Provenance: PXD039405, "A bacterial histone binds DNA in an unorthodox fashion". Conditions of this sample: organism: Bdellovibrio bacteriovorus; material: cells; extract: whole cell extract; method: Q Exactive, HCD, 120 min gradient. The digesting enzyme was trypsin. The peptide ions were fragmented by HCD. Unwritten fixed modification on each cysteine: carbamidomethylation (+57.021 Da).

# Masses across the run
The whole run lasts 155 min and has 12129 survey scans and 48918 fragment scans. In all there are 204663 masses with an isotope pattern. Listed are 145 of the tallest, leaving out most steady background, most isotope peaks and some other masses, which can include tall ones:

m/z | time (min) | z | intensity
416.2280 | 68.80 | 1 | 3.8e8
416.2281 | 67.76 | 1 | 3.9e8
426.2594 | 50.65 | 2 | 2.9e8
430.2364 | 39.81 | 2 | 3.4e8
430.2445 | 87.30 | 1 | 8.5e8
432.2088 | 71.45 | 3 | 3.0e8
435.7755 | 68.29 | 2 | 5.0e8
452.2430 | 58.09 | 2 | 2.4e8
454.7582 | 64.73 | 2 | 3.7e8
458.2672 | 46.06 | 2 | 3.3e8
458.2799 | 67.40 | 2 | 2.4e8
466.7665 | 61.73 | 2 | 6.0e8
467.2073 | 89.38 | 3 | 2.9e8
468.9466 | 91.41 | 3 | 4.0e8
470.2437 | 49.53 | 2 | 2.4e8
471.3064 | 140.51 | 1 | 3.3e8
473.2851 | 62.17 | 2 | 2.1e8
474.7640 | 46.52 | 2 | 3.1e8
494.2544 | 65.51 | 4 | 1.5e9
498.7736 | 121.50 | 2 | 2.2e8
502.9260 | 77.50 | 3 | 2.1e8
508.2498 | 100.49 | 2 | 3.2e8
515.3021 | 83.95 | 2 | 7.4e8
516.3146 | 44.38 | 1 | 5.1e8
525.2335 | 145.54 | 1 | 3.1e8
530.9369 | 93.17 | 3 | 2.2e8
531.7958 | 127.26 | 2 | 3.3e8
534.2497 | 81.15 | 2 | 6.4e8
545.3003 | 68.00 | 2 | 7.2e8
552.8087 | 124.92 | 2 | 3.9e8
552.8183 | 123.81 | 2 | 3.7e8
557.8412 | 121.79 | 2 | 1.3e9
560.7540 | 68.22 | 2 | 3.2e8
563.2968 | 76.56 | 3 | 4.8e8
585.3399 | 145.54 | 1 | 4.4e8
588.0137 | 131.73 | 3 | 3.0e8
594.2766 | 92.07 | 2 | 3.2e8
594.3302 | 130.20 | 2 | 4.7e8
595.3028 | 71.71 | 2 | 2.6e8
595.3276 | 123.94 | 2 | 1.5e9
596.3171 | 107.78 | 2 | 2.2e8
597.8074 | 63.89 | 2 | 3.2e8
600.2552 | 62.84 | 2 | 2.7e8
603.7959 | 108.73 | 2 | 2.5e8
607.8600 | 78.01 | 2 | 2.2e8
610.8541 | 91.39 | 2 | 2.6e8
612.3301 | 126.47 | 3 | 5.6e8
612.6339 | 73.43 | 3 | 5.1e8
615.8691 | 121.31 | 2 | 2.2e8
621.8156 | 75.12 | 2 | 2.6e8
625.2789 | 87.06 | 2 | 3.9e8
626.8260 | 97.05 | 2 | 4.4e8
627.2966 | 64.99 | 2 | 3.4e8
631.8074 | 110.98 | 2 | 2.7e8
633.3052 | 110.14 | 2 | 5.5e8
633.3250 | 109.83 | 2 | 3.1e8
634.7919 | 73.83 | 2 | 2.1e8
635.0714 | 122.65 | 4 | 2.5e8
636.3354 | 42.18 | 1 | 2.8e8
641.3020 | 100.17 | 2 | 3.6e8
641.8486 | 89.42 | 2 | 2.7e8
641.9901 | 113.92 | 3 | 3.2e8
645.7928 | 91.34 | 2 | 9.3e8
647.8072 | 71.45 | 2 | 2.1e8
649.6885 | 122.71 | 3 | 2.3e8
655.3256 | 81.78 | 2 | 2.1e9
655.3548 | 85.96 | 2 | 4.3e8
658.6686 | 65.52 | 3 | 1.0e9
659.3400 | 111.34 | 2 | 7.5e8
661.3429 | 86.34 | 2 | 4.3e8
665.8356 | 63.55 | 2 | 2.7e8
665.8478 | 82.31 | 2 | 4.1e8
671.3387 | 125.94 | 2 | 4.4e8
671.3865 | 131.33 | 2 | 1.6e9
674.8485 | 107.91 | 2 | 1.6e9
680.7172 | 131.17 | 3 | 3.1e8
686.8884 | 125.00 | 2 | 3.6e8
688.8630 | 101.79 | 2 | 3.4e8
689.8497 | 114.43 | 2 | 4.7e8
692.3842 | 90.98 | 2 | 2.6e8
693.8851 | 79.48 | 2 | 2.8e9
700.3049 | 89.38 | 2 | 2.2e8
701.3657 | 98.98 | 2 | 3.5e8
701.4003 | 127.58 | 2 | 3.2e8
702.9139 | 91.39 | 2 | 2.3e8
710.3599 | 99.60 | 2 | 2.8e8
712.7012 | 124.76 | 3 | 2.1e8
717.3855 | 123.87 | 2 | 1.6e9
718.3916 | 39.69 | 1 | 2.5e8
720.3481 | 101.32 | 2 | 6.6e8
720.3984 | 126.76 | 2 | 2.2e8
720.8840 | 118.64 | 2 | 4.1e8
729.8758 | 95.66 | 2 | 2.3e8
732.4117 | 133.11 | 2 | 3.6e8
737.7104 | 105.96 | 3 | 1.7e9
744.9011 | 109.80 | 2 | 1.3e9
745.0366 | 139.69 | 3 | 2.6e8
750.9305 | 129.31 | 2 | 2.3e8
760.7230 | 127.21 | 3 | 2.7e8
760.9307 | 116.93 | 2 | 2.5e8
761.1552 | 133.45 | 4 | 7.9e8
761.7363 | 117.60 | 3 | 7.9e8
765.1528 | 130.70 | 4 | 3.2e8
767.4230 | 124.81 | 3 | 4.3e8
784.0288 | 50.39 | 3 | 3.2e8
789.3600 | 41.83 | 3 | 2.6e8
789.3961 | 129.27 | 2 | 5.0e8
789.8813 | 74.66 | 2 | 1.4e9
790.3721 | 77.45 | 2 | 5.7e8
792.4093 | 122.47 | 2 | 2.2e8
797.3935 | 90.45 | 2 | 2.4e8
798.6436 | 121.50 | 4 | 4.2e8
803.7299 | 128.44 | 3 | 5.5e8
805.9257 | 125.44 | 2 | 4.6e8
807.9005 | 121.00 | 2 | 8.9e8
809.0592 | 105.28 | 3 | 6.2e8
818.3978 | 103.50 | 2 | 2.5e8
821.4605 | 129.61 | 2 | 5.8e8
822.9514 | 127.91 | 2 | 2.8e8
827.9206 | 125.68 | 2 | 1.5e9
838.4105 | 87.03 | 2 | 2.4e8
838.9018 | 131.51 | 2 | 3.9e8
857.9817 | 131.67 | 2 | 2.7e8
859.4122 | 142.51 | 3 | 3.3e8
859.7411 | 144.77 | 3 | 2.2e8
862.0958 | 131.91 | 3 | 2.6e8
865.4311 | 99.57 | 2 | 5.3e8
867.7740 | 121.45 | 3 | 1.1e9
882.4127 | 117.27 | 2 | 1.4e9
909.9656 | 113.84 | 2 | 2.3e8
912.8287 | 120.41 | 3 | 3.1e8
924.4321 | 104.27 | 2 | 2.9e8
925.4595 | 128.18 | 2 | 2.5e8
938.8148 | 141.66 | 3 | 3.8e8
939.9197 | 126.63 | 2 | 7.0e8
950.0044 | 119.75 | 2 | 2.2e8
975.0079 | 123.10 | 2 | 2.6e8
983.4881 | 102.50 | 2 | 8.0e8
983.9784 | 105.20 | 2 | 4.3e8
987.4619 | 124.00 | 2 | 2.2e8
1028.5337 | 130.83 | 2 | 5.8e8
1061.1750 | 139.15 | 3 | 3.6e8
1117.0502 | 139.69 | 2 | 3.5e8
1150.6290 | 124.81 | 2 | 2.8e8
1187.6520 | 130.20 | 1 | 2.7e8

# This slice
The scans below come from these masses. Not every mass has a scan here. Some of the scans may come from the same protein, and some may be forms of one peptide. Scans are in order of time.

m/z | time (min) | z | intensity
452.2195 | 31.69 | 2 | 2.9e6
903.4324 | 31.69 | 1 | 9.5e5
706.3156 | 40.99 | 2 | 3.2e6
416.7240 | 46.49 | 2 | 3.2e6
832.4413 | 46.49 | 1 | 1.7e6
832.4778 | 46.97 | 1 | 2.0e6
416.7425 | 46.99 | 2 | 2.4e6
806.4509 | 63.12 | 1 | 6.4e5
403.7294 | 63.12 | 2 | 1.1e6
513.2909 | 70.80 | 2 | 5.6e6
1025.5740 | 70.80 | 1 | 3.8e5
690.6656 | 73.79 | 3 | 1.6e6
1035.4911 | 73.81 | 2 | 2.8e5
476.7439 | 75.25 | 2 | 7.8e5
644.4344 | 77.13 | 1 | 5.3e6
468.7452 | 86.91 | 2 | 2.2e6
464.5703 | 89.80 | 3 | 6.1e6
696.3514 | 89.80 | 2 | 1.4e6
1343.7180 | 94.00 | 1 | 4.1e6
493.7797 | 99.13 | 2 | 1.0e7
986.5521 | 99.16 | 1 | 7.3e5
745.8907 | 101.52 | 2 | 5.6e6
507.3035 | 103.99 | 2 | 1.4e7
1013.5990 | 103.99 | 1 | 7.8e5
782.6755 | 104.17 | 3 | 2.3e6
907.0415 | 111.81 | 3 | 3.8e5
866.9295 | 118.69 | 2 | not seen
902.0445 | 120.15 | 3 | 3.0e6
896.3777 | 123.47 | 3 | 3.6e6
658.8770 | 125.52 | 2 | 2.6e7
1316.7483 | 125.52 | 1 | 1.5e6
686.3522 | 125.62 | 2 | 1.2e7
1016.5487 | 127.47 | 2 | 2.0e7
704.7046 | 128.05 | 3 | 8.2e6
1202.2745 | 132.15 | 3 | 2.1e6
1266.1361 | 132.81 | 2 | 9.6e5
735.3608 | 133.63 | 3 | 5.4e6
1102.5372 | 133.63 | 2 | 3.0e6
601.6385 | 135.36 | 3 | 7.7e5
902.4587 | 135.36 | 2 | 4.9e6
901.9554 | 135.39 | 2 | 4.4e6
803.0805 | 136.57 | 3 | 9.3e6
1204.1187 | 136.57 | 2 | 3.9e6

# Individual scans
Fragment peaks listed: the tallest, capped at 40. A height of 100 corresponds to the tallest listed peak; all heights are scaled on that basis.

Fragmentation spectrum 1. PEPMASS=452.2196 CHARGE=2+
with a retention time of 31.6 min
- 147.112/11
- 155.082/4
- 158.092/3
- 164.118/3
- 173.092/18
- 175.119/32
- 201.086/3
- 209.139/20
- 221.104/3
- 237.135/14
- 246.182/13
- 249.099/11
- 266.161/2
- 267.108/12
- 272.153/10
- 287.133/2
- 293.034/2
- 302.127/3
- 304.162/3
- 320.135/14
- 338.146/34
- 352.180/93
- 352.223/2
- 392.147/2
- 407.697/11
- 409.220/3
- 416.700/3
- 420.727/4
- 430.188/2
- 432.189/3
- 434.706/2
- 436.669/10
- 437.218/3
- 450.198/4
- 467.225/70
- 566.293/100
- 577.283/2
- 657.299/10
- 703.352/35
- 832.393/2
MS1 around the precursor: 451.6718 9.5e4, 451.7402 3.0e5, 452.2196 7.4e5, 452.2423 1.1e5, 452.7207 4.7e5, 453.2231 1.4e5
Likeliest peptide: AEHVYER
Estimated confidence: 99%
Protein: Elongation factor G 1 (fusA1, Q6MJ13)
Assignments:
566.293,y4
352.180,y5^2
467.225,y3
703.352,y5
338.146,b3
175.119,y1
209.139,internal-HV-28
173.092,a2
237.135,internal-HV
320.135,b3-18
267.108,internal-EH
249.099,internal-EH-18
407.697,y6-18^2
450.198,y3-17
416.700,y6^2
304.162,y2
409.220,a4
437.218,b4
201.086,b2
158.092,y1-17
832.393,y6
287.133,y2-17

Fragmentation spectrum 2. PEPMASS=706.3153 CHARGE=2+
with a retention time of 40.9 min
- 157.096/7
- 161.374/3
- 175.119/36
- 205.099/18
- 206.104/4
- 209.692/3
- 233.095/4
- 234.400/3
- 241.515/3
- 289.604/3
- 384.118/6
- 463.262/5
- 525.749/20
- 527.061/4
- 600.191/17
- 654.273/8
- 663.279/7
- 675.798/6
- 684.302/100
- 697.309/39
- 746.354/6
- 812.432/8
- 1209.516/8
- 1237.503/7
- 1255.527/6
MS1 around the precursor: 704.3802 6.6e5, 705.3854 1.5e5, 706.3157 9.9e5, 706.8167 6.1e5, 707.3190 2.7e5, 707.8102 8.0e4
Likeliest peptide: unidentified

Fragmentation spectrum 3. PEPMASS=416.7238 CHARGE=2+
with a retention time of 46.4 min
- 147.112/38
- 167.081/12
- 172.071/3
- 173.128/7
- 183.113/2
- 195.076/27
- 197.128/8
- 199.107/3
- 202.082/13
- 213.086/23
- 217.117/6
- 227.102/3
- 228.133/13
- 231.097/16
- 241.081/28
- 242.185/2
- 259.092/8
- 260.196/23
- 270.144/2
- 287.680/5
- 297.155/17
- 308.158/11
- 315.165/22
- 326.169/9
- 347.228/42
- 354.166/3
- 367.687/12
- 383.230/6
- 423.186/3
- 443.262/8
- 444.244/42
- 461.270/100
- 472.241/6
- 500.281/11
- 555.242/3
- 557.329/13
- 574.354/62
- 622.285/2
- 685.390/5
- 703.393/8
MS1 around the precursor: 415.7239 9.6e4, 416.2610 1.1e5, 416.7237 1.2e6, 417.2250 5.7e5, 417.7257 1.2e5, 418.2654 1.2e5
Likeliest peptide: EEINSLK
Estimated confidence: 99%
Protein: Elongation factor G 1 (fusA1, Q6MJ13)
Assignments:
461.270,y4
574.354,y5
347.228,y3
444.244,y4-17
147.112,y1
241.081,b2-18
260.196,y2
315.165,internal-INS
297.155,internal-INS-18
231.097,a2
228.133,internal-IN
202.082,internal-NS
557.329,y5-17
443.262,y4-18
703.393,y6
259.092,b2
685.390,y6-18
287.680,y5^2
354.166,b3-18
555.242,b5-18
242.185,y2-18

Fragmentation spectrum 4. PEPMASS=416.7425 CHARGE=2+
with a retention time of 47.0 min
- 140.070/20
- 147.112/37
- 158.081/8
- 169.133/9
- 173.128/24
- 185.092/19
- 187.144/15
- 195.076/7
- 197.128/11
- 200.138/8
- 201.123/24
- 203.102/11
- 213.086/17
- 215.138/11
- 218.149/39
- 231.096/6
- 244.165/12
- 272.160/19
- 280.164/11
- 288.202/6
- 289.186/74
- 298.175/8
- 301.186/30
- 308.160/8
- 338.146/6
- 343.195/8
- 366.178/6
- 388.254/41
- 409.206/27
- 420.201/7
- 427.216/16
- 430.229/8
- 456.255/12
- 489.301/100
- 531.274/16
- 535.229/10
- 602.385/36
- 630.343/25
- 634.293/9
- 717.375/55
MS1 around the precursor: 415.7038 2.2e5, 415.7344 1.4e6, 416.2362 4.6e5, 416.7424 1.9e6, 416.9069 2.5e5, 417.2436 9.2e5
Likeliest peptide: ETITVAAK
Estimated confidence: 99%
Protein: Elongation factor G 1 (fusA1, Q6MJ13)
Assignments:
489.301,y5
289.186,y3
388.254,y4
218.149,y2
147.112,y1
602.385,y6
201.123,y2-17
272.160,y3-17
213.086,b2-18
427.216,b4-18
187.144,internal-TI-28
197.128,internal-TI-18
215.138,internal-TI
203.102,a2
200.138,y2-18
343.195,internal-TVAA
231.096,b2

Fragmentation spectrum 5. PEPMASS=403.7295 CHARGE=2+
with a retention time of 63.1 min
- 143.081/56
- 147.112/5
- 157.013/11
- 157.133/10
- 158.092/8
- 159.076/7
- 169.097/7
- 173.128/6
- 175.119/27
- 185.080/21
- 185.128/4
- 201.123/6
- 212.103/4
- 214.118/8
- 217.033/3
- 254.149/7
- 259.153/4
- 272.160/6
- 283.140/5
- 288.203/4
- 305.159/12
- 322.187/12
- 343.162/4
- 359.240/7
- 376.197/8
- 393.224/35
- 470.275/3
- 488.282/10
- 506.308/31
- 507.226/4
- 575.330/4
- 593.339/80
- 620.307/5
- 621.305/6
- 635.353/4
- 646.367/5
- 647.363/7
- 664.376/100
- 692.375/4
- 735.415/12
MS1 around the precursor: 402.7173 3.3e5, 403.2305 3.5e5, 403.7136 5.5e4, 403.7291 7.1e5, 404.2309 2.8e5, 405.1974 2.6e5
Likeliest peptide: AAASLAFR
Estimated confidence: 99%
Protein: Elongation factor G 1 (fusA1, Q6MJ13)
Assignments:
664.376,y6
593.339,y5
143.081,b2
393.224,y3
506.308,y4
175.119,y1
735.415,y7
305.159,y2-17
322.187,y2
157.133,internal-LA-28
214.118,b3
158.092,y1-17
376.197,y3-17
254.149,internal-ASL-18
159.076,internal-AS
173.128,internal-SL-28
272.160,internal-ASL
201.123,internal-SL
646.367,y6-18
283.140,b4-18
575.330,y5-18
185.128,internal-LA

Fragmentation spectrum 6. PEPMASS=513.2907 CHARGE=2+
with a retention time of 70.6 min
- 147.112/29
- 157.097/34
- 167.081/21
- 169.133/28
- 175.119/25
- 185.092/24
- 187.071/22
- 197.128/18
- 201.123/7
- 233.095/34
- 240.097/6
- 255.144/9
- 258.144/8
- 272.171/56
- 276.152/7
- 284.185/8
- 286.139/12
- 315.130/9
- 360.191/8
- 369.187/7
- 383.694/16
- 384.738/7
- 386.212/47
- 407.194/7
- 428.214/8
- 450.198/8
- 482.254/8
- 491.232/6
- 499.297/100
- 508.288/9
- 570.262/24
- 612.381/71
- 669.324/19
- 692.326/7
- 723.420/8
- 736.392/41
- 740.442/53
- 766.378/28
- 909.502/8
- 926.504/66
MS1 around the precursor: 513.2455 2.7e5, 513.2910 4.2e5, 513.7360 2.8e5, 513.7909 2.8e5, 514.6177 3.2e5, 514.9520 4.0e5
Likeliest peptide: VGEQLLNPR
Estimated confidence: 99%
Protein: Elongation factor G 1 (fusA1, Q6MJ13)
Assignments:
499.297,y4
612.381,y5
926.504,y8
272.171,y2
740.442,y6
386.212,y3
736.392,b7-18
157.097,b2
175.119,y1
187.071,internal-GE
286.139,b3
315.130,internal-GEQ
255.144,y2-17
428.214,internal-GEQL
723.420,y6-17
258.144,a3
369.187,y3-17

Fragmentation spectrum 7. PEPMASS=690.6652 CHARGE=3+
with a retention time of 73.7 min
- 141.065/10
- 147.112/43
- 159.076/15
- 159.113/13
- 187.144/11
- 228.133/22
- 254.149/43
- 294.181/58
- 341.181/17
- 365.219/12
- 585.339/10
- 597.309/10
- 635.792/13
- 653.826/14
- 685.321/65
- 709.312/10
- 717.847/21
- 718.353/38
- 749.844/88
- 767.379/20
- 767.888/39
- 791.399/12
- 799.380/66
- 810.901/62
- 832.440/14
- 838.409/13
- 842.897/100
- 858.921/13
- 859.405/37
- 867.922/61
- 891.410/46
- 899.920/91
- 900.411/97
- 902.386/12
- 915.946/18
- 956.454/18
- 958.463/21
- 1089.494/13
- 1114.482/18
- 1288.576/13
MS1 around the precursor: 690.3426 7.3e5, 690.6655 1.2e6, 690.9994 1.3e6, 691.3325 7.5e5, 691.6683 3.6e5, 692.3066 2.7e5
Likeliest peptide: GTLNSVEVRPDSSSEM[Oxidation]AFK
Estimated confidence: 99%
Protein: Elongation factor G 1 (fusA1, Q6MJ13)
Assignments:
842.897,y15^2
899.920,y16^2
749.844,y13^2
799.380,y14^2
685.321,y12^2
810.901,y15-64^2
867.922,y16-64^2
294.181,y2
891.410,y16-17^2
254.149,b3-18
147.112,y1
228.133,internal-LN
717.847,y13-64^2
767.379,y14-64^2
956.454,y17^2
1114.482,y10
159.076,b2
635.792,y11^2
902.386,y8
365.219,y3
141.065,b2-18

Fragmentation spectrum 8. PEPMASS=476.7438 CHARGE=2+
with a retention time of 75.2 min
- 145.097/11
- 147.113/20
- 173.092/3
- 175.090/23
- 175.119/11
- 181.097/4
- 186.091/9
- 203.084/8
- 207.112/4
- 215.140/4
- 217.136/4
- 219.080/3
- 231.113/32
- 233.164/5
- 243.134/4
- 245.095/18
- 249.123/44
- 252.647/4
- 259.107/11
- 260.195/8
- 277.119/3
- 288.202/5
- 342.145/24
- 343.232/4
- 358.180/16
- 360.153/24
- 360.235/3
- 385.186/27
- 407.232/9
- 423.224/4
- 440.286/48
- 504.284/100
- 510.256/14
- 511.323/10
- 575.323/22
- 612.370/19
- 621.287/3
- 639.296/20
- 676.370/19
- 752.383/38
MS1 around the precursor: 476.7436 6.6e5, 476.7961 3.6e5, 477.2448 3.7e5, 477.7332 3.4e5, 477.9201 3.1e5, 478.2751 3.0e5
Likeliest peptide: EFTAPM[Oxidation]LK
Estimated confidence: 99%
Protein: Elongation factor G 1 (fusA1, Q6MJ13)
Assignments:
504.284,y4
440.286,y4-64
249.123,a2
360.153,b3-18
575.323,y5
147.113,y1
676.370,y6
612.370,y6-64
245.095,internal-PM[Oxidation]
358.180,internal-PM[Oxidation]L
259.107,b2-18
145.097,internal-TA-28
511.323,y5-64
407.232,y3
260.195,y2
252.647,y4^2
343.232,y3-64
277.119,b2
173.092,internal-TA

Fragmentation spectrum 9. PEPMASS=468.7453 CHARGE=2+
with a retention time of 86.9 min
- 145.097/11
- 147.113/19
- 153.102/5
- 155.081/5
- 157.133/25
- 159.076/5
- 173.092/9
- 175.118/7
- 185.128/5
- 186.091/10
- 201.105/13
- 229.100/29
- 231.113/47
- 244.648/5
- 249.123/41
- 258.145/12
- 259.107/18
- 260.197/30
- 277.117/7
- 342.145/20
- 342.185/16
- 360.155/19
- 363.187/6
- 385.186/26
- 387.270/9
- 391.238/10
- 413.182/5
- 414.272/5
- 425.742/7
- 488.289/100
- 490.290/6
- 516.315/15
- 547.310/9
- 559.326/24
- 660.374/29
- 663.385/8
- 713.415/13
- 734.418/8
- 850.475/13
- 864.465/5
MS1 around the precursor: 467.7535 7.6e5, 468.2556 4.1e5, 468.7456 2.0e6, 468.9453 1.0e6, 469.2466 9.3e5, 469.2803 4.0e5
Compared with scan 8, this peptide measures about 16.00 Da lighter. The peaks in common include scan 8's b2, y1 and y2. Shifted by that mass, divided by the ion's charge: that scan's y3 to 391.238, y4 to 488.289, y4^2 to 244.648, y5 to 559.326, y6 to 660.374.
Likeliest peptide: EFTAPMLK
Estimated confidence: 99%
Protein: Elongation factor G 1 (fusA1, Q6MJ13)
Assignments:
488.289,y4
249.123,a2
260.197,y2
229.100,internal-PM
660.374,y6
559.326,y5
147.113,y1
360.155,b3-18
259.107,b2-18
342.185,internal-PML
201.105,internal-PM-28
145.097,internal-TA-28
391.238,y3
173.092,internal-TA
277.117,b2
155.081,internal-TA-18
244.648,y4^2
Probable co-eluting peptide: EAAFEVLR, 2+, precursor 467.75. Ions: y1 175.118, y3 387.270, y4 516.315, y5 663.385, y6 734.418

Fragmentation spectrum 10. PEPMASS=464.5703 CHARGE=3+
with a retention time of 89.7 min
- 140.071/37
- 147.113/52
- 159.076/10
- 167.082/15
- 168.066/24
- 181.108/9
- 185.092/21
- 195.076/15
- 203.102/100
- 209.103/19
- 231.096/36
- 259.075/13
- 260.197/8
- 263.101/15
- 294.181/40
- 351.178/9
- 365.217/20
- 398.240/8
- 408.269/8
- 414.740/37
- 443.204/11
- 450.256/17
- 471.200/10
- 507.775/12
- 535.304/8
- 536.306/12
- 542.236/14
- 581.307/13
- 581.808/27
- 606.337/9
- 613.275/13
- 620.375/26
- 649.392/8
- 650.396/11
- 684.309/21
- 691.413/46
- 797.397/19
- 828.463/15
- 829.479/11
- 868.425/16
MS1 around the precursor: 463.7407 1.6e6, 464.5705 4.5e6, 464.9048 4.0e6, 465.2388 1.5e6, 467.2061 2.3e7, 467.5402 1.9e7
Likeliest peptide: TEFDAHAAALAFK
Estimated confidence: 99%
Protein: Elongation factor G 1 (fusA1, Q6MJ13)
Assignments:
203.102,a2
147.113,y1
691.413,y7
294.181,y2
414.740,y8^2
231.096,b2
620.375,y6
365.217,y3
209.103,internal-AH
450.256,y9^2
263.101,internal-FD
828.463,y8
581.307,y11^2
507.775,y10^2
471.200,internal-FDAH
181.108,internal-AH-28
351.178,internal-AHAA

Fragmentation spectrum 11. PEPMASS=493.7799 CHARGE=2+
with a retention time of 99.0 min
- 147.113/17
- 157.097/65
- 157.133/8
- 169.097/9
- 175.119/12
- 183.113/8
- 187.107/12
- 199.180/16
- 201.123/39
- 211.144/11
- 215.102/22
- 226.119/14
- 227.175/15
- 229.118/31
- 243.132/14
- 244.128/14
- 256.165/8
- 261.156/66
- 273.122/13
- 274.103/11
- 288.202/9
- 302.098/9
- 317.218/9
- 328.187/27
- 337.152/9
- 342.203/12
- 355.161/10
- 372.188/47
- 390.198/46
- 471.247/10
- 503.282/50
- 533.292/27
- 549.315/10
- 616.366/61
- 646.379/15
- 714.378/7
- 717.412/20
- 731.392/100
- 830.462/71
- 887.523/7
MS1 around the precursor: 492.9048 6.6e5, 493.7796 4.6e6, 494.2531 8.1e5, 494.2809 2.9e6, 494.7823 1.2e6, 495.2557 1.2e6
Likeliest peptide: GVVDLLENK
Estimated confidence: 99%
Protein: Elongation factor G 1 (fusA1, Q6MJ13)
Assignments:
731.392,y6
830.462,y7
261.156,y2
157.097,b2
616.366,y5
503.282,y4
372.188,y3-18
390.198,y3
201.123,internal-DL-28
229.118,internal-DL
328.187,internal-VDL
215.102,internal-VD
147.113,y1
199.180,internal-LL-28
227.175,internal-LL
243.132,internal-LE
244.128,y2-17
342.203,internal-DLL
187.107,internal-VD-28
471.247,internal-DLLE
256.165,b3

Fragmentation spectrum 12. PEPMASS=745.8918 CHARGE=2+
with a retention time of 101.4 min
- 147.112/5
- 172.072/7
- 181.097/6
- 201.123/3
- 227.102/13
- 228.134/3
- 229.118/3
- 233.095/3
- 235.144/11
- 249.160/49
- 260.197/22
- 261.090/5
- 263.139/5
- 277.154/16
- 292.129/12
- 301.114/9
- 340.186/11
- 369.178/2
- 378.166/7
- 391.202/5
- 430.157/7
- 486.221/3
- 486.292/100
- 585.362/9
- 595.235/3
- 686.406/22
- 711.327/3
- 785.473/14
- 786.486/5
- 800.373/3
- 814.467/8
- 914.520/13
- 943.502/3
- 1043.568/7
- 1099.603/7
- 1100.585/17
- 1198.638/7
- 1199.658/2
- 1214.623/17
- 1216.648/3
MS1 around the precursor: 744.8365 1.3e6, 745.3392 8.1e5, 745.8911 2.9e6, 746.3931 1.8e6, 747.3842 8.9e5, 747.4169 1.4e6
Likeliest peptide: YLNGEEVTVPELK
Estimated confidence: 99%
Protein: Elongation factor G 1 (fusA1, Q6MJ13)
Assignments:
486.292,y4
249.160,a2
260.197,y2
686.406,y6
1214.623,y11
1100.585,y10
277.154,b2
785.473,y7
914.520,y8
227.102,internal-PE
340.186,internal-PEL
301.114,internal-NGE
585.362,y5
172.072,internal-NG
1043.568,y9
430.157,internal-NGEE
147.112,y1
391.202,b3
228.134,internal-LN
201.123,internal-VT
229.118,internal-EV

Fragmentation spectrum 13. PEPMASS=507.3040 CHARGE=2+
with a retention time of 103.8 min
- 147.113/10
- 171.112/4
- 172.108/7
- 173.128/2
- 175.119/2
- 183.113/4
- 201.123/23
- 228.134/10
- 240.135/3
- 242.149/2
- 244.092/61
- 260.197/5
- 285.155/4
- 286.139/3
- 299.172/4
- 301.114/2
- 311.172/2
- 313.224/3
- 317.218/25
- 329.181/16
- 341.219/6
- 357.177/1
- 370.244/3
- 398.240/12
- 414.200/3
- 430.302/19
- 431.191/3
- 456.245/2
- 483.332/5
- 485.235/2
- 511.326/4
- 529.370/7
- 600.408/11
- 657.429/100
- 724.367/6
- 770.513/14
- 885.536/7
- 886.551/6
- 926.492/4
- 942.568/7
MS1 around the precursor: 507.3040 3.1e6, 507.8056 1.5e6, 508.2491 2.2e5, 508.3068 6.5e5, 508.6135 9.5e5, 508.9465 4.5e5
Likeliest peptide: AGDIGAVIGLK
Estimated confidence: 99%
Protein: Elongation factor G 1 (fusA1, Q6MJ13)
Assignments:
657.429,y7
244.092,b3
317.218,y3
430.302,y4
329.181,a4
770.513,y8
600.408,y6
228.134,internal-GAV
147.113,y1
942.568,y10
529.370,y5
885.536,y9
341.219,internal-IGAV
260.197,y2
171.112,internal-IG
286.139,internal-GDI
414.200,b5
485.235,b6
242.149,internal-IGA
357.177,b4

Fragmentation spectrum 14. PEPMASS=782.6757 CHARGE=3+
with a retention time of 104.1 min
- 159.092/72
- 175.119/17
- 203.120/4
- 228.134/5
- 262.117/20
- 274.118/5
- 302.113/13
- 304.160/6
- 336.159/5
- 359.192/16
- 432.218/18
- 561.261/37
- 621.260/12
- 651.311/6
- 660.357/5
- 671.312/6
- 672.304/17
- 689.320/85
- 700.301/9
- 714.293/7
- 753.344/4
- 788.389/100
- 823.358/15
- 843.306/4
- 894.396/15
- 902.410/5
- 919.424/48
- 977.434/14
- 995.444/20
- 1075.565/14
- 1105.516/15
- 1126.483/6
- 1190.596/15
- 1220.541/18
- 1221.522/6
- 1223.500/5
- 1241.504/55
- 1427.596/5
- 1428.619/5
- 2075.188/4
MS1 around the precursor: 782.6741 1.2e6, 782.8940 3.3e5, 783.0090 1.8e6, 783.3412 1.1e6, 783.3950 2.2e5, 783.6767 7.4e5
Likeliest peptide: IGEVHDGDATMDWMVQEQER
Estimated confidence: 99%
Protein: Elongation factor G 1 (fusA1, Q6MJ13)
Assignments:
788.389,y6
689.320,y5
159.092,immonium W
1241.504,b12
919.424,y7
561.261,y4
995.444,b10
1220.541,y9
432.218,y3
175.119,y1
672.304,y5-17
894.396,b9
1105.516,y8
823.358,b8
977.434,b10-18
302.113,internal-DW
621.260,b12^2
714.293,b13^2
1126.483,b11
671.312,y5-18
304.160,y2
651.311,b6
336.159,y5-18^2
1223.500,b12-18
228.134,internal-VQ
902.410,y7-17
1427.596,b13
274.118,internal-DW-28
753.344,y12-18^2

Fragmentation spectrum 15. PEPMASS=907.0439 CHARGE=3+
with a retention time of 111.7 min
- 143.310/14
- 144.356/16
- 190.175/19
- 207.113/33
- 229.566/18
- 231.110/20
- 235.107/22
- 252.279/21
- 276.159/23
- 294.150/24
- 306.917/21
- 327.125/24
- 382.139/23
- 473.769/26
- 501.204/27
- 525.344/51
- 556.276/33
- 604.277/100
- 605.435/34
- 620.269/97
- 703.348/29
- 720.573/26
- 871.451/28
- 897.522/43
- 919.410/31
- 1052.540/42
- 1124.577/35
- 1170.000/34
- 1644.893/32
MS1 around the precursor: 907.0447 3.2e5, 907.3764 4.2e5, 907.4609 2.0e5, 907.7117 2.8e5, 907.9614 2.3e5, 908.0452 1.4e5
Likeliest peptide: AYM[Oxidation]WDQSGM[Oxidation]GDHFEITDVPNDMK
Estimated confidence: 55%
Other contenders: something else [45%]
Protein: Elongation factor G 1 (fusA1, Q6MJ13), if the peptide is right
Assignments:
604.277,y5
207.113,a2
919.410,y8
703.348,y6
382.139,b3
235.107,b2

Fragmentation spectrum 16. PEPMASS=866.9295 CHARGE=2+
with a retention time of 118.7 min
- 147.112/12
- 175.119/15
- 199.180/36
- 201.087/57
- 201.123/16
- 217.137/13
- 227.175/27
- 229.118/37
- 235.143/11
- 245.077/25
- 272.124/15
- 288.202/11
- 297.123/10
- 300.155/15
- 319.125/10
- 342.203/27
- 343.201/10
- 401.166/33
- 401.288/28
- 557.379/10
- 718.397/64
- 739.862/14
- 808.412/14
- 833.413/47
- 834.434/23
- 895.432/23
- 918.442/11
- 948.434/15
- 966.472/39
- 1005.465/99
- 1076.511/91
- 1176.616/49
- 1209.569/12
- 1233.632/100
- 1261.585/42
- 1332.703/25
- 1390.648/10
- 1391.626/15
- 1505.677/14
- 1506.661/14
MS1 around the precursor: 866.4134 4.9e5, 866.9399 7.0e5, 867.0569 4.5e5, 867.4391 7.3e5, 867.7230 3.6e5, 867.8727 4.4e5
Likeliest peptide: EAAEVGPLASCSMLGIK
Estimated confidence: 90%
Protein: Elongation factor G 1 (fusA1, Q6MJ13)
Assignments:
1233.632,y12
201.087,b2
1176.616,y11
966.472,y9
401.166,b4
1332.703,y13
895.432,y8
300.155,internal-AEV
272.124,b3
808.412,y7
147.112,y1

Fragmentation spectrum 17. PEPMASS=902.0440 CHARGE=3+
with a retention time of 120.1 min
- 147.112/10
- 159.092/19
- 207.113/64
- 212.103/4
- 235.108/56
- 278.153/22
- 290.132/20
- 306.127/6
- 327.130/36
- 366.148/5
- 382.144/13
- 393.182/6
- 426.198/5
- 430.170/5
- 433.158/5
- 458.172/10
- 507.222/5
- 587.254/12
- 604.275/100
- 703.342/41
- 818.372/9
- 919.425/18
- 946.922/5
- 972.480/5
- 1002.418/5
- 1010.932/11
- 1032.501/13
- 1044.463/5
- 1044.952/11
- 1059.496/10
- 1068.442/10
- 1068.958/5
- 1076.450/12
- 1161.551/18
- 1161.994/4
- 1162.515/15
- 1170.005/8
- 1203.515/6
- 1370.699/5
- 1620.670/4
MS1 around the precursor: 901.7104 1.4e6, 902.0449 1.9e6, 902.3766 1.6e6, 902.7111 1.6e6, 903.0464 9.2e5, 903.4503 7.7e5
Likeliest peptide: AYM[Oxidation]WDQSGMGDHFEITDVPNDMK as its M+1 isotope
Estimated confidence: 70%
Other contenders: AYMWDQSGM[Oxidation]GDHFEITDVPNDMK as its M+1 isotope [20%]; AYMW[Oxidation]DQSGMGDHFEITDVPNDMK as its M+1 isotope [5%]
Positional isomers that this scan does not fully resolve.
Protein: Elongation factor G 1 (fusA1, Q6MJ13)
Assignments, taking the likeliest candidate:
604.275,y5
207.113,a2
235.108,b2
703.342,y6
327.130,internal-PND
278.153,y2
159.092,immonium W
919.425,y8
1161.551,y10
382.144,b3
1032.501,y9
587.254,y5-17
1010.932,y18^2
147.112,y1
1068.442,y19^2
458.172,internal-PNDM
818.372,y7
393.182,y3
430.170,internal-WDQ
1002.418,y18-17^2
426.198,internal-DVPN
507.222,y4
946.922,y17^2
212.103,internal-PN

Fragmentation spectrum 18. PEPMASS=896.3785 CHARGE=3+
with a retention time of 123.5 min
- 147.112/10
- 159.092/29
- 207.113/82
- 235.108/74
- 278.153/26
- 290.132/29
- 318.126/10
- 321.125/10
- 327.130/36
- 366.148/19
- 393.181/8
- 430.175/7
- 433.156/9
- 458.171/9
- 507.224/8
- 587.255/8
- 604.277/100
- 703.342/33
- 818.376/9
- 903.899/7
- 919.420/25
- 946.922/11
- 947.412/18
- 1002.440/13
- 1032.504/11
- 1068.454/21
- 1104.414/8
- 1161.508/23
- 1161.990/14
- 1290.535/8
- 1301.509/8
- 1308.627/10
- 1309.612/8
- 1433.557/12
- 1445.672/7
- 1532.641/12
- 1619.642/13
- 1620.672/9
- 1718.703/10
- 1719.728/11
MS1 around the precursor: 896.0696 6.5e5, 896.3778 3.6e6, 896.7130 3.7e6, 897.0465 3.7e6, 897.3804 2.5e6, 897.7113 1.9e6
Likeliest peptide: AYMWDQSGMGDHFEITDVPNDMK
Estimated confidence: 99%
Protein: Elongation factor G 1 (fusA1, Q6MJ13)
Assignments:
604.277,y5
207.113,a2
235.108,b2
327.130,internal-PND
703.342,y6
159.092,immonium W
290.132,internal-MW-28
278.153,y2
919.420,y8
1068.454,y19^2
366.148,b3
1032.504,y9
318.126,internal-MW
147.112,y1
818.376,y7
433.156,internal-MWD
458.171,internal-PNDM
587.255,y5-17
393.181,y3
507.224,y4
430.175,internal-WDQ
1445.672,y12

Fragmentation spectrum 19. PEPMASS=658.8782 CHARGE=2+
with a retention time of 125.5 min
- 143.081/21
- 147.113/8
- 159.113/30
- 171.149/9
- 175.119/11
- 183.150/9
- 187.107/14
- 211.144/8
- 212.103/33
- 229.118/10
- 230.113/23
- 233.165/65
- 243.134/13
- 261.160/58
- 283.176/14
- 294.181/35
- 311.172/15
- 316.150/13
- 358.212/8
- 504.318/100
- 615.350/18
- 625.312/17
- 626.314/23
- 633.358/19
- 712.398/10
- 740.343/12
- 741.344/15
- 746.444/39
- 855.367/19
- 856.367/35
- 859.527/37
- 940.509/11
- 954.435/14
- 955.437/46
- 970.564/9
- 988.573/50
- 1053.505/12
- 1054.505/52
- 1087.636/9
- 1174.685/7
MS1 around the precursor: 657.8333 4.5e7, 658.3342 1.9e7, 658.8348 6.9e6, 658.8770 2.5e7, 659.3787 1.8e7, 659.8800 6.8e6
Likeliest peptide: AASVELLEPIFK
Estimated confidence: 99%
Protein: Elongation factor G 1 (fusA1, Q6MJ13)
Assignments:
504.318,y4
988.573,y8
746.444,y6
859.527,y7
294.181,y2
212.103,b3-18
159.113,internal-SV-28
230.113,b3
143.081,b2
633.358,y5
615.350,y5-18
311.172,b4-18
187.107,internal-SV
243.134,internal-EL
316.150,internal-SVE
229.118,internal-VE
183.150,internal-PI-28
1087.636,y9
970.564,y8-18
211.144,internal-PI
358.212,internal-PIF
147.113,y1
Probable co-eluting peptide: FLVVDDFATMR, 2+, precursor 657.33. Ions: y1 175.119, b2 261.160, y5 625.312, y6 740.343, y7 855.367, y8 954.435, y9 1053.505

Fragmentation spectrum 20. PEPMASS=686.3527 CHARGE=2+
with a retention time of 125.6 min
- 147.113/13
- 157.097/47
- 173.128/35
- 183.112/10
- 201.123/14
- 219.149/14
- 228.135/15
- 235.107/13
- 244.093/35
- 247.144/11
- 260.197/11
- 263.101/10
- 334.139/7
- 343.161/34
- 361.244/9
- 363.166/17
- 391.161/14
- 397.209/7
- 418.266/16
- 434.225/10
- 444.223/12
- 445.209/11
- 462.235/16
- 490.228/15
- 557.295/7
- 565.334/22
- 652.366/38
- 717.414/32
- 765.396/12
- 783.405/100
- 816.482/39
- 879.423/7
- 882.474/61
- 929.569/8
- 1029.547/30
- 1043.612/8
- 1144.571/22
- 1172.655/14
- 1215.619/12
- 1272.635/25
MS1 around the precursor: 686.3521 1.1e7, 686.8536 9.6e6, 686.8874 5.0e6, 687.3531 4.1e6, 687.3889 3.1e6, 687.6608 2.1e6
Likeliest peptide: VGADFVMSFGTIK
Estimated confidence: 99%
Protein: Elongation factor G 1 (fusA1, Q6MJ13)
Assignments:
783.405,y7
882.474,y8
157.097,b2
652.366,y6
244.093,internal-GAD
343.161,b4
1029.547,y9
1272.635,y12
1144.571,y10
565.334,y5
418.266,y4
462.235,a5
490.228,b5
228.135,b3
391.161,internal-GADF
219.149,internal-FV-28
235.107,internal-SF
147.113,y1
765.396,y7-18
260.197,y2
247.144,internal-FV
263.101,internal-DF
361.244,y3
334.139,internal-ADF
Probable co-eluting peptide: TVENIVGLIEGTK, 2+, precursor 686.89. Ions: b2 201.123, y4 434.225, b5 557.295, y7 717.414, y8 816.482, y9 929.569, y10 1043.612, y11 1172.655

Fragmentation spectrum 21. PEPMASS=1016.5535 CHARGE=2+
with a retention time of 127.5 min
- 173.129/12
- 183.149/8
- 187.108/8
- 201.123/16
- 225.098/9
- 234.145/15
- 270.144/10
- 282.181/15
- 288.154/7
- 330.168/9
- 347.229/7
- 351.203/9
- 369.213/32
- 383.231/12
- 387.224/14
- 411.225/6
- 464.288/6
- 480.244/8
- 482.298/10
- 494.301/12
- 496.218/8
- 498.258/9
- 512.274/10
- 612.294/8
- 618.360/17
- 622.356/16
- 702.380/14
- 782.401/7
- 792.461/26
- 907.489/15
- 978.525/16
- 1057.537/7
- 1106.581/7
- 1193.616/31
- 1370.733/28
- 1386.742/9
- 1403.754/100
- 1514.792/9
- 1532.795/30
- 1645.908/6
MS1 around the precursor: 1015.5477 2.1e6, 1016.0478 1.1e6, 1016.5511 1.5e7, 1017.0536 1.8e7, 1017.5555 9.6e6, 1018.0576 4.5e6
Likeliest peptide: VSLSIEPISQADGIQFISK
Estimated confidence: 99%
Protein: Elongation factor G 1 (fusA1, Q6MJ13)
Assignments:
1403.754,y13
369.213,b4-18
1193.616,y11
1532.795,y14
792.461,y7
201.123,internal-SL
622.356,y5
978.525,y9
234.145,y2
282.181,b3-18
907.489,y8
702.380,y13^2
387.224,b4
173.129,internal-SL-28
494.301,y4
270.144,internal-SLS-18
482.298,b5-18
1514.792,y14-18
330.168,internal-SIE
187.108,b2
1106.581,y10
288.154,internal-SLS
347.229,y3

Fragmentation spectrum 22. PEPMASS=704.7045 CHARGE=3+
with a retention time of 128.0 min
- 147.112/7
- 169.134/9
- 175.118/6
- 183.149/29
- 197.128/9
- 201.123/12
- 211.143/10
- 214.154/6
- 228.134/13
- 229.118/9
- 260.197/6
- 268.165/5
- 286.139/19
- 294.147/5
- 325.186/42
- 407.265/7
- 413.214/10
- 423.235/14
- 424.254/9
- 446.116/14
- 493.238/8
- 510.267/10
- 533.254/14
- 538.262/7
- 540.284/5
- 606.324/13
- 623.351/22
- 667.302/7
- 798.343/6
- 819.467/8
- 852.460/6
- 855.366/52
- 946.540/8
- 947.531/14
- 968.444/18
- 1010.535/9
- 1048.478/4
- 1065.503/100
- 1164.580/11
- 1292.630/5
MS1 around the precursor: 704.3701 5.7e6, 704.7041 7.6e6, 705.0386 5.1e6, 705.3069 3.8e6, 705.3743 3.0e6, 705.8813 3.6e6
Likeliest peptide: LNANPIPVQVPIGMEDTFR as its M+1 isotope
Estimated confidence: 99%
Protein: Elongation factor G 1 (fusA1, Q6MJ13)
Assignments:
1065.503,y9
855.366,y7
325.186,internal-NPI
183.149,internal-PI-28
623.351,b6
968.444,y8
947.531,b9
423.235,y3
533.254,y9^2
228.134,b2
606.324,b6-17
1164.580,y10
510.267,b5
413.214,b4
211.143,internal-PI
169.134,internal-PV-28
424.254,internal-PVQV
197.128,internal-PV
819.467,b8
493.238,b5-17
667.302,y5
538.262,y4
407.265,internal-PIPV
798.343,y6
175.118,y1
268.165,internal-PIG
1292.630,y11
1048.478,y9-17

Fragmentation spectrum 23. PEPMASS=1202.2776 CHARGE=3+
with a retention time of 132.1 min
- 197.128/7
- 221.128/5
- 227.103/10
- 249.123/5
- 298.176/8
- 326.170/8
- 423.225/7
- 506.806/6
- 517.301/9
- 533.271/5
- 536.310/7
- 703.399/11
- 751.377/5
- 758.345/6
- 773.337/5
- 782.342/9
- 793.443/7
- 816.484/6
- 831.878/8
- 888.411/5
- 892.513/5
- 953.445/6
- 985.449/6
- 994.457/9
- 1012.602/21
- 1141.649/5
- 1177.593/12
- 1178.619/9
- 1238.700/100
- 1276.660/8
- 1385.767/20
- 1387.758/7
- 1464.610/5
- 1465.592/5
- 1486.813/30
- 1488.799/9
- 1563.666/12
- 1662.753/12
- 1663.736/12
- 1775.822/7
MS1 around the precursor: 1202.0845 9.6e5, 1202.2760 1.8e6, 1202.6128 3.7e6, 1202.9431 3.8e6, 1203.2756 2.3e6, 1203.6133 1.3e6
Likeliest peptide: FTGTGDTLCESSHAVVLETITFPEPVISVAVEAK
Estimated confidence: 90%
Protein: Elongation factor G 1 (fusA1, Q6MJ13)
Assignments:
1238.700,y12
1486.813,y14
1012.602,y10
1385.767,y13
1662.753,b16
1563.666,b15
703.399,y7
227.103,internal-PE
782.342,b15^2
994.457,b19-18^2
517.301,y5
831.878,b16^2
326.170,internal-EPV
536.310,internal-PEPVI
1775.822,b17
423.225,internal-PEPV
197.128,internal-PV
506.806,y10^2
816.484,y8
888.411,b17^2
221.128,a2
249.123,b2
773.337,b15-18^2
1464.610,b14
1141.649,y11

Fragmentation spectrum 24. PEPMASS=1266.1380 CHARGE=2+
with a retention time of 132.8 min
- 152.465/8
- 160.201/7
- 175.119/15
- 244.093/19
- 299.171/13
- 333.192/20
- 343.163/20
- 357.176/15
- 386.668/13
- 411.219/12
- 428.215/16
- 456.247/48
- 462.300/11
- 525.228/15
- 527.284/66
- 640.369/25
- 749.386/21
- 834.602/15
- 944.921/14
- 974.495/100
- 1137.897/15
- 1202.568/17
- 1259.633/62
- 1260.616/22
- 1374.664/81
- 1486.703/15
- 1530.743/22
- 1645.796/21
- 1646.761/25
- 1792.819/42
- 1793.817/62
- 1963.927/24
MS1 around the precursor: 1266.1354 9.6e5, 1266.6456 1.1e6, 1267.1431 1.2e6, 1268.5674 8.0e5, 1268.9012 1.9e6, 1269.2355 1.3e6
Likeliest peptide: VLDGAIAVFDGVN[Deamidated]GVEPQSETVWK
Estimated confidence: 85%
Other contenders: something else [15%]
Protein: Elongation factor G 1 (fusA1, Q6MJ13)
Assignments:
974.495,y8
1374.664,y12
1793.817,y16 M+1
1259.633,y11
456.247,b5
1792.819,y16
640.369,b7
1530.743,y14
749.386,y6
1645.796,y15
333.192,y2
244.093,internal-DGA
357.176,internal-LDGA

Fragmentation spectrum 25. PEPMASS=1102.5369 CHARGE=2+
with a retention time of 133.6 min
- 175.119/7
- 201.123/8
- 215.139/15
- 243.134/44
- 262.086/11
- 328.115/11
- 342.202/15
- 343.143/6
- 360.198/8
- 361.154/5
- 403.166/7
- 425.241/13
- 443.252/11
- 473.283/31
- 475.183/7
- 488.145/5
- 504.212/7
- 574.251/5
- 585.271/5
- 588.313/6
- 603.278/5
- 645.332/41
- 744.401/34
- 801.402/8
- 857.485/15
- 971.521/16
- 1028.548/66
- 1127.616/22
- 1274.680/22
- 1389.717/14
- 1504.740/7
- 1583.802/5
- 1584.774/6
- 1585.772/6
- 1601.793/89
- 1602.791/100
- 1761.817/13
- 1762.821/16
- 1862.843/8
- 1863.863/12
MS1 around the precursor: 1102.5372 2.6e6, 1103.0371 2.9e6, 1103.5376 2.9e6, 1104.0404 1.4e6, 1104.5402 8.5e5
Likeliest peptide: LEVTCPDDFVGNIVGDLNAR
Estimated confidence: 99%
Protein: Elongation factor G 1 (fusA1, Q6MJ13)
Assignments:
1602.791,y15 M+1
1601.793,y15
1028.548,y10
243.134,b2
645.332,y6
744.401,y7
473.283,y4
1274.680,y12
1127.616,y11
1762.821,y16 M+1
971.521,y9
215.139,a2
342.202,b3
857.485,y8
1389.717,y13
1761.817,y16
425.241,b4-18
262.086,internal-TC
443.252,b4
328.115,internal-PDD
360.198,y3
201.123,internal-VT
801.402,y15^2
475.183,internal-PDDF
1504.740,y14
175.119,y1
588.313,y5
1585.772,y15-17 M+1
343.143,internal-VTC-18
1584.774,y15-17
603.278,b5
574.251,internal-PDDFV
361.154,internal-VTC
585.271,b5-18
488.145,internal-CPDD

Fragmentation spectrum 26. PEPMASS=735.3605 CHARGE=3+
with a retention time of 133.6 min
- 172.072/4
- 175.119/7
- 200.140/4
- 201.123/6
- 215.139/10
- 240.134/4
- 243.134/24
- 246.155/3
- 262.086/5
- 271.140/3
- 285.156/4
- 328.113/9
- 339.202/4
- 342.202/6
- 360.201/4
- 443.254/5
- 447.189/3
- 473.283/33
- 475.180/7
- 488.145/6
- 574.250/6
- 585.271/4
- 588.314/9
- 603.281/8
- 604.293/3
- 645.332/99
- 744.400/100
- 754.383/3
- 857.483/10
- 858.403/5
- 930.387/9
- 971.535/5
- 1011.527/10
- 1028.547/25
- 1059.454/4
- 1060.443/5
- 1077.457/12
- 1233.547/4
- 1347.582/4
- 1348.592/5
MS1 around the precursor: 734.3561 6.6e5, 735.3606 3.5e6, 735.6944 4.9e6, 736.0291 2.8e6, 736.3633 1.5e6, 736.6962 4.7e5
Same neutral mass as scan 25, in a different charge state and at about the same time. Shared peaks include that scan's y3, y4, y5, y6, y7, y8, y9 and y10.
Likeliest peptide: LEVTCPDDFVGNIVGDLNAR
Estimated confidence: 99%
Protein: Elongation factor G 1 (fusA1, Q6MJ13)
Assignments:
744.400,y7
645.332,y6
473.283,y4
1028.547,y10
243.134,b2
1077.457,b9
215.139,a2
857.483,y8
1011.527,y10-17
930.387,b8
328.113,internal-PDD
588.314,y5
603.281,b5
475.180,internal-PDDF
175.119,y1
342.202,b3
574.250,internal-PDDFV
201.123,internal-VT
488.145,internal-CPDD
971.535,y9
443.254,b4
262.086,internal-TC
1348.592,b12 M+1
360.201,y3
285.156,internal-GNI
1059.454,b9-18
172.072,internal-GN
1347.582,b12
585.271,b5-18
1233.547,b11
246.155,y2
271.140,internal-VGN

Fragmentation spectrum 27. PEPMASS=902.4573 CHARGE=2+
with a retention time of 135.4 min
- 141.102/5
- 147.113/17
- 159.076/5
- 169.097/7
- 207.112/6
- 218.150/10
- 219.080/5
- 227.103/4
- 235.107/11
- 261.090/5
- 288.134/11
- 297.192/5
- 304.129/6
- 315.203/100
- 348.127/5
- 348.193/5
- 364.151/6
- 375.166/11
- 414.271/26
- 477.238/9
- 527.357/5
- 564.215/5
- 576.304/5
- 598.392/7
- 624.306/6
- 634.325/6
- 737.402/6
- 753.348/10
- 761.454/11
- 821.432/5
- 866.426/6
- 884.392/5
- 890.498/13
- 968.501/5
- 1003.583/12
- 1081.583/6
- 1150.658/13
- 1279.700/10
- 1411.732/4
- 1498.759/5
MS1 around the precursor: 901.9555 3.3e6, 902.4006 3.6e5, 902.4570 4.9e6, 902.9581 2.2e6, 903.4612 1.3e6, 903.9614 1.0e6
Likeliest peptide: ASFSMEFLEYAIVPAK as its M+1 isotope
Estimated confidence: 99%
Protein: Elongation factor G 1 (fusA1, Q6MJ13)
Assignments:
315.203,y3
414.271,y4
147.113,y1
1150.658,y10
890.498,y8
1003.583,y9
235.107,internal-SF
288.134,b3-18
761.454,y7
375.166,b4-18
1279.700,y11
218.150,y2
477.238,internal-LEYA
169.097,internal-PA
598.392,y6
364.151,internal-EYA
207.112,internal-SF-28
159.076,b2
261.090,internal-ME
219.080,internal-SM
348.193,internal-YAI
527.357,y5
297.192,y3-18
141.102,internal-PA-28

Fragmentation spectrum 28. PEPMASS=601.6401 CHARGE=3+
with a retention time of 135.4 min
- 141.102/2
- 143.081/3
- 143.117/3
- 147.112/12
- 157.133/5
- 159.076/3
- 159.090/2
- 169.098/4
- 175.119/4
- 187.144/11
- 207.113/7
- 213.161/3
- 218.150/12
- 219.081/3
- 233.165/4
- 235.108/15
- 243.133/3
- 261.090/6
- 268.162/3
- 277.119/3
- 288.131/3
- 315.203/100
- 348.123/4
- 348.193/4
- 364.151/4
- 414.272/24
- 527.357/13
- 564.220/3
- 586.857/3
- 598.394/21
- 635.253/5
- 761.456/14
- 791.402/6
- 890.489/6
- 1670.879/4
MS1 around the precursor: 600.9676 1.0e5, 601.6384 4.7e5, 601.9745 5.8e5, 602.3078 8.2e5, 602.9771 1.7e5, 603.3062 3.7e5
Likeliest peptide: ASFSMEFLEYAIVPAK
Estimated confidence: 99%
Protein: Elongation factor G 1 (fusA1, Q6MJ13)
Assignments:
315.203,y3
414.272,y4
598.394,y6
235.108,internal-SF
761.456,y7
527.357,y5
147.112,y1
218.150,y2
207.113,internal-SF-28
261.090,internal-ME
890.489,y8
635.253,b6-18
364.151,internal-EYA
348.193,internal-YAI
169.098,internal-PA
348.123,internal-SME
243.133,internal-LE
288.131,b3-18
213.161,internal-IV
277.119,internal-EF
219.081,internal-SM
159.076,b2
141.102,internal-PA-28

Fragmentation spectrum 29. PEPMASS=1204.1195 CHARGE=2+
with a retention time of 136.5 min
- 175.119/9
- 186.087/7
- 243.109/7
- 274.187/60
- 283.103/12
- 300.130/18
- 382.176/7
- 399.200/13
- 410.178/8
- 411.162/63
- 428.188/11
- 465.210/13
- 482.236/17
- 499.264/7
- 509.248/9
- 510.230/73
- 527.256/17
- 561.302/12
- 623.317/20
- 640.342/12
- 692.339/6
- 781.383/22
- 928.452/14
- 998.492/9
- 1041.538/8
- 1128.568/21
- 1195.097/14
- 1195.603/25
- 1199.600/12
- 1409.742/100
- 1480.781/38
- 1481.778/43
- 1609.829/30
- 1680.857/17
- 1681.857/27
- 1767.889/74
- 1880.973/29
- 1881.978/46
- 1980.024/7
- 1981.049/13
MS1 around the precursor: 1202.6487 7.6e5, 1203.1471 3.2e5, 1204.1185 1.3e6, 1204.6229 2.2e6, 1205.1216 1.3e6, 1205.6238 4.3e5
Likeliest peptide: QGGGQVISAEAPLASLFGYATDVR
Estimated confidence: 99%
Protein: Elongation factor G 1 (fusA1, Q6MJ13)
Assignments:
1409.742,y13
1767.889,y17
510.230,b6-17
411.162,b5-17
274.187,y2
1881.978,y18 M+1
1481.778,y14 M+1
1480.781,y14
1609.829,y15
1880.973,y18
1681.857,y16 M+1
1195.603,precursor-17^2
781.383,y7
1128.568,y10
623.317,b7-17
300.130,b4
1680.857,y16
527.256,b6
928.452,y8
561.302,y5
283.103,b4-17
1199.600,y11
640.342,b7
428.188,b5
998.492,b11
175.119,y1
509.248,b6-18
410.178,b5-18
1041.538,y9
186.087,b2
243.109,b3
499.264,a6

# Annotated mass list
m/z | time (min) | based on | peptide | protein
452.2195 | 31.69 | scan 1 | AEHVYER | fusA1
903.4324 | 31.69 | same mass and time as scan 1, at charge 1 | AEHVYER | fusA1
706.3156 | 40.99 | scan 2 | no label | -
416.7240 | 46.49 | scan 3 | EEINSLK | fusA1
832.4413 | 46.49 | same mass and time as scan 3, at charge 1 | EEINSLK | fusA1
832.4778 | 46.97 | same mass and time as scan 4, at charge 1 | ETITVAAK | fusA1
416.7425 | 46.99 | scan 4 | ETITVAAK | fusA1
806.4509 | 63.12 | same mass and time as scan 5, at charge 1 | AAASLAFR | fusA1
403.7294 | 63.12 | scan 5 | AAASLAFR | fusA1
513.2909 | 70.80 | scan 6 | VGEQLLNPR | fusA1
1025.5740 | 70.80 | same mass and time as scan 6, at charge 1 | VGEQLLNPR | fusA1
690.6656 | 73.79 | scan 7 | GTLNSVEVRPDSSSEM[Oxidation]AFK | fusA1
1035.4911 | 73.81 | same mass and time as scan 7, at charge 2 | GTLNSVEVRPDSSSEM[Oxidation]AFK | fusA1
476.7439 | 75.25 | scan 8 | EFTAPM[Oxidation]LK | fusA1
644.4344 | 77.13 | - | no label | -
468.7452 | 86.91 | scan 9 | EFTAPMLK | fusA1
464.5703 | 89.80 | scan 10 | TEFDAHAAALAFK | fusA1
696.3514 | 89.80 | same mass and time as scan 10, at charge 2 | TEFDAHAAALAFK | fusA1
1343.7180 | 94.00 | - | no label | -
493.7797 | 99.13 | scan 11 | GVVDLLENK | fusA1
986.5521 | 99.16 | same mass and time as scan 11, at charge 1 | GVVDLLENK | fusA1
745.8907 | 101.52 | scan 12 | YLNGEEVTVPELK | fusA1
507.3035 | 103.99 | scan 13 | AGDIGAVIGLK | fusA1
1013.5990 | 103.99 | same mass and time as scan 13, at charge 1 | AGDIGAVIGLK | fusA1
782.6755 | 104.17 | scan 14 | IGEVHDGDATMDWMVQEQER | fusA1
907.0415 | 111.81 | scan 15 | AYM[Oxidation]WDQSGM[Oxidation]GDHFEITDVPNDMK (uncertain) | fusA1, if the peptide is right
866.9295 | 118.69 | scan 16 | EAAEVGPLASCSMLGIK | fusA1
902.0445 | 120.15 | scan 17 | AYM[Oxidation]WDQSGMGDHFEITDVPNDMK as its M+1 isotope (site uncertain) | fusA1
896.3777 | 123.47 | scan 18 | AYMWDQSGMGDHFEITDVPNDMK | fusA1
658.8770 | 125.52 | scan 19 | AASVELLEPIFK | fusA1
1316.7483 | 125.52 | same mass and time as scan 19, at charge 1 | AASVELLEPIFK | fusA1
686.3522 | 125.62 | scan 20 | VGADFVMSFGTIK | fusA1
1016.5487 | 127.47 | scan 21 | VSLSIEPISQADGIQFISK | fusA1
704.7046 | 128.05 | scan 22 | LNANPIPVQVPIGMEDTFR as its M+1 isotope | fusA1
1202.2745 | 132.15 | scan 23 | FTGTGDTLCESSHAVVLETITFPEPVISVAVEAK | fusA1
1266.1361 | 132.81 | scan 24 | VLDGAIAVFDGVN[Deamidated]GVEPQSETVWK | fusA1
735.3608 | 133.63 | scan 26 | LEVTCPDDFVGNIVGDLNAR | fusA1
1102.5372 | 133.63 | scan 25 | LEVTCPDDFVGNIVGDLNAR | fusA1
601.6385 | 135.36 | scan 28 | ASFSMEFLEYAIVPAK | fusA1
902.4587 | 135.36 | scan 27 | ASFSMEFLEYAIVPAK as its M+1 isotope | fusA1
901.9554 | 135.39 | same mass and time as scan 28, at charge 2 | ASFSMEFLEYAIVPAK | fusA1
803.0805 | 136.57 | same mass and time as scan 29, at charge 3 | QGGGQVISAEAPLASLFGYATDVR | fusA1
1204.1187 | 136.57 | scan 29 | QGGGQVISAEAPLASLFGYATDVR | fusA1

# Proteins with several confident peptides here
- Scans 1, 3, 4, 5, 6, 7, 8, 9, 10, 11, 12, 13, 14, 16, 17, 18, 19, 20, 21, 22, 23, 24, 25, 26, 27, 28 and 29: 23 peptides of Elongation factor G 1 (fusA1, Q6MJ13). These scans cover residues 45-64, 103-126, 145-157, 160-210, 235-247, 309-321, 343-351, 370-421, 490-504, 515-533, 539-546, 554-597, 602-633, 644-667 and 674-689 of its 701 residues. Scan 15 may belong here too.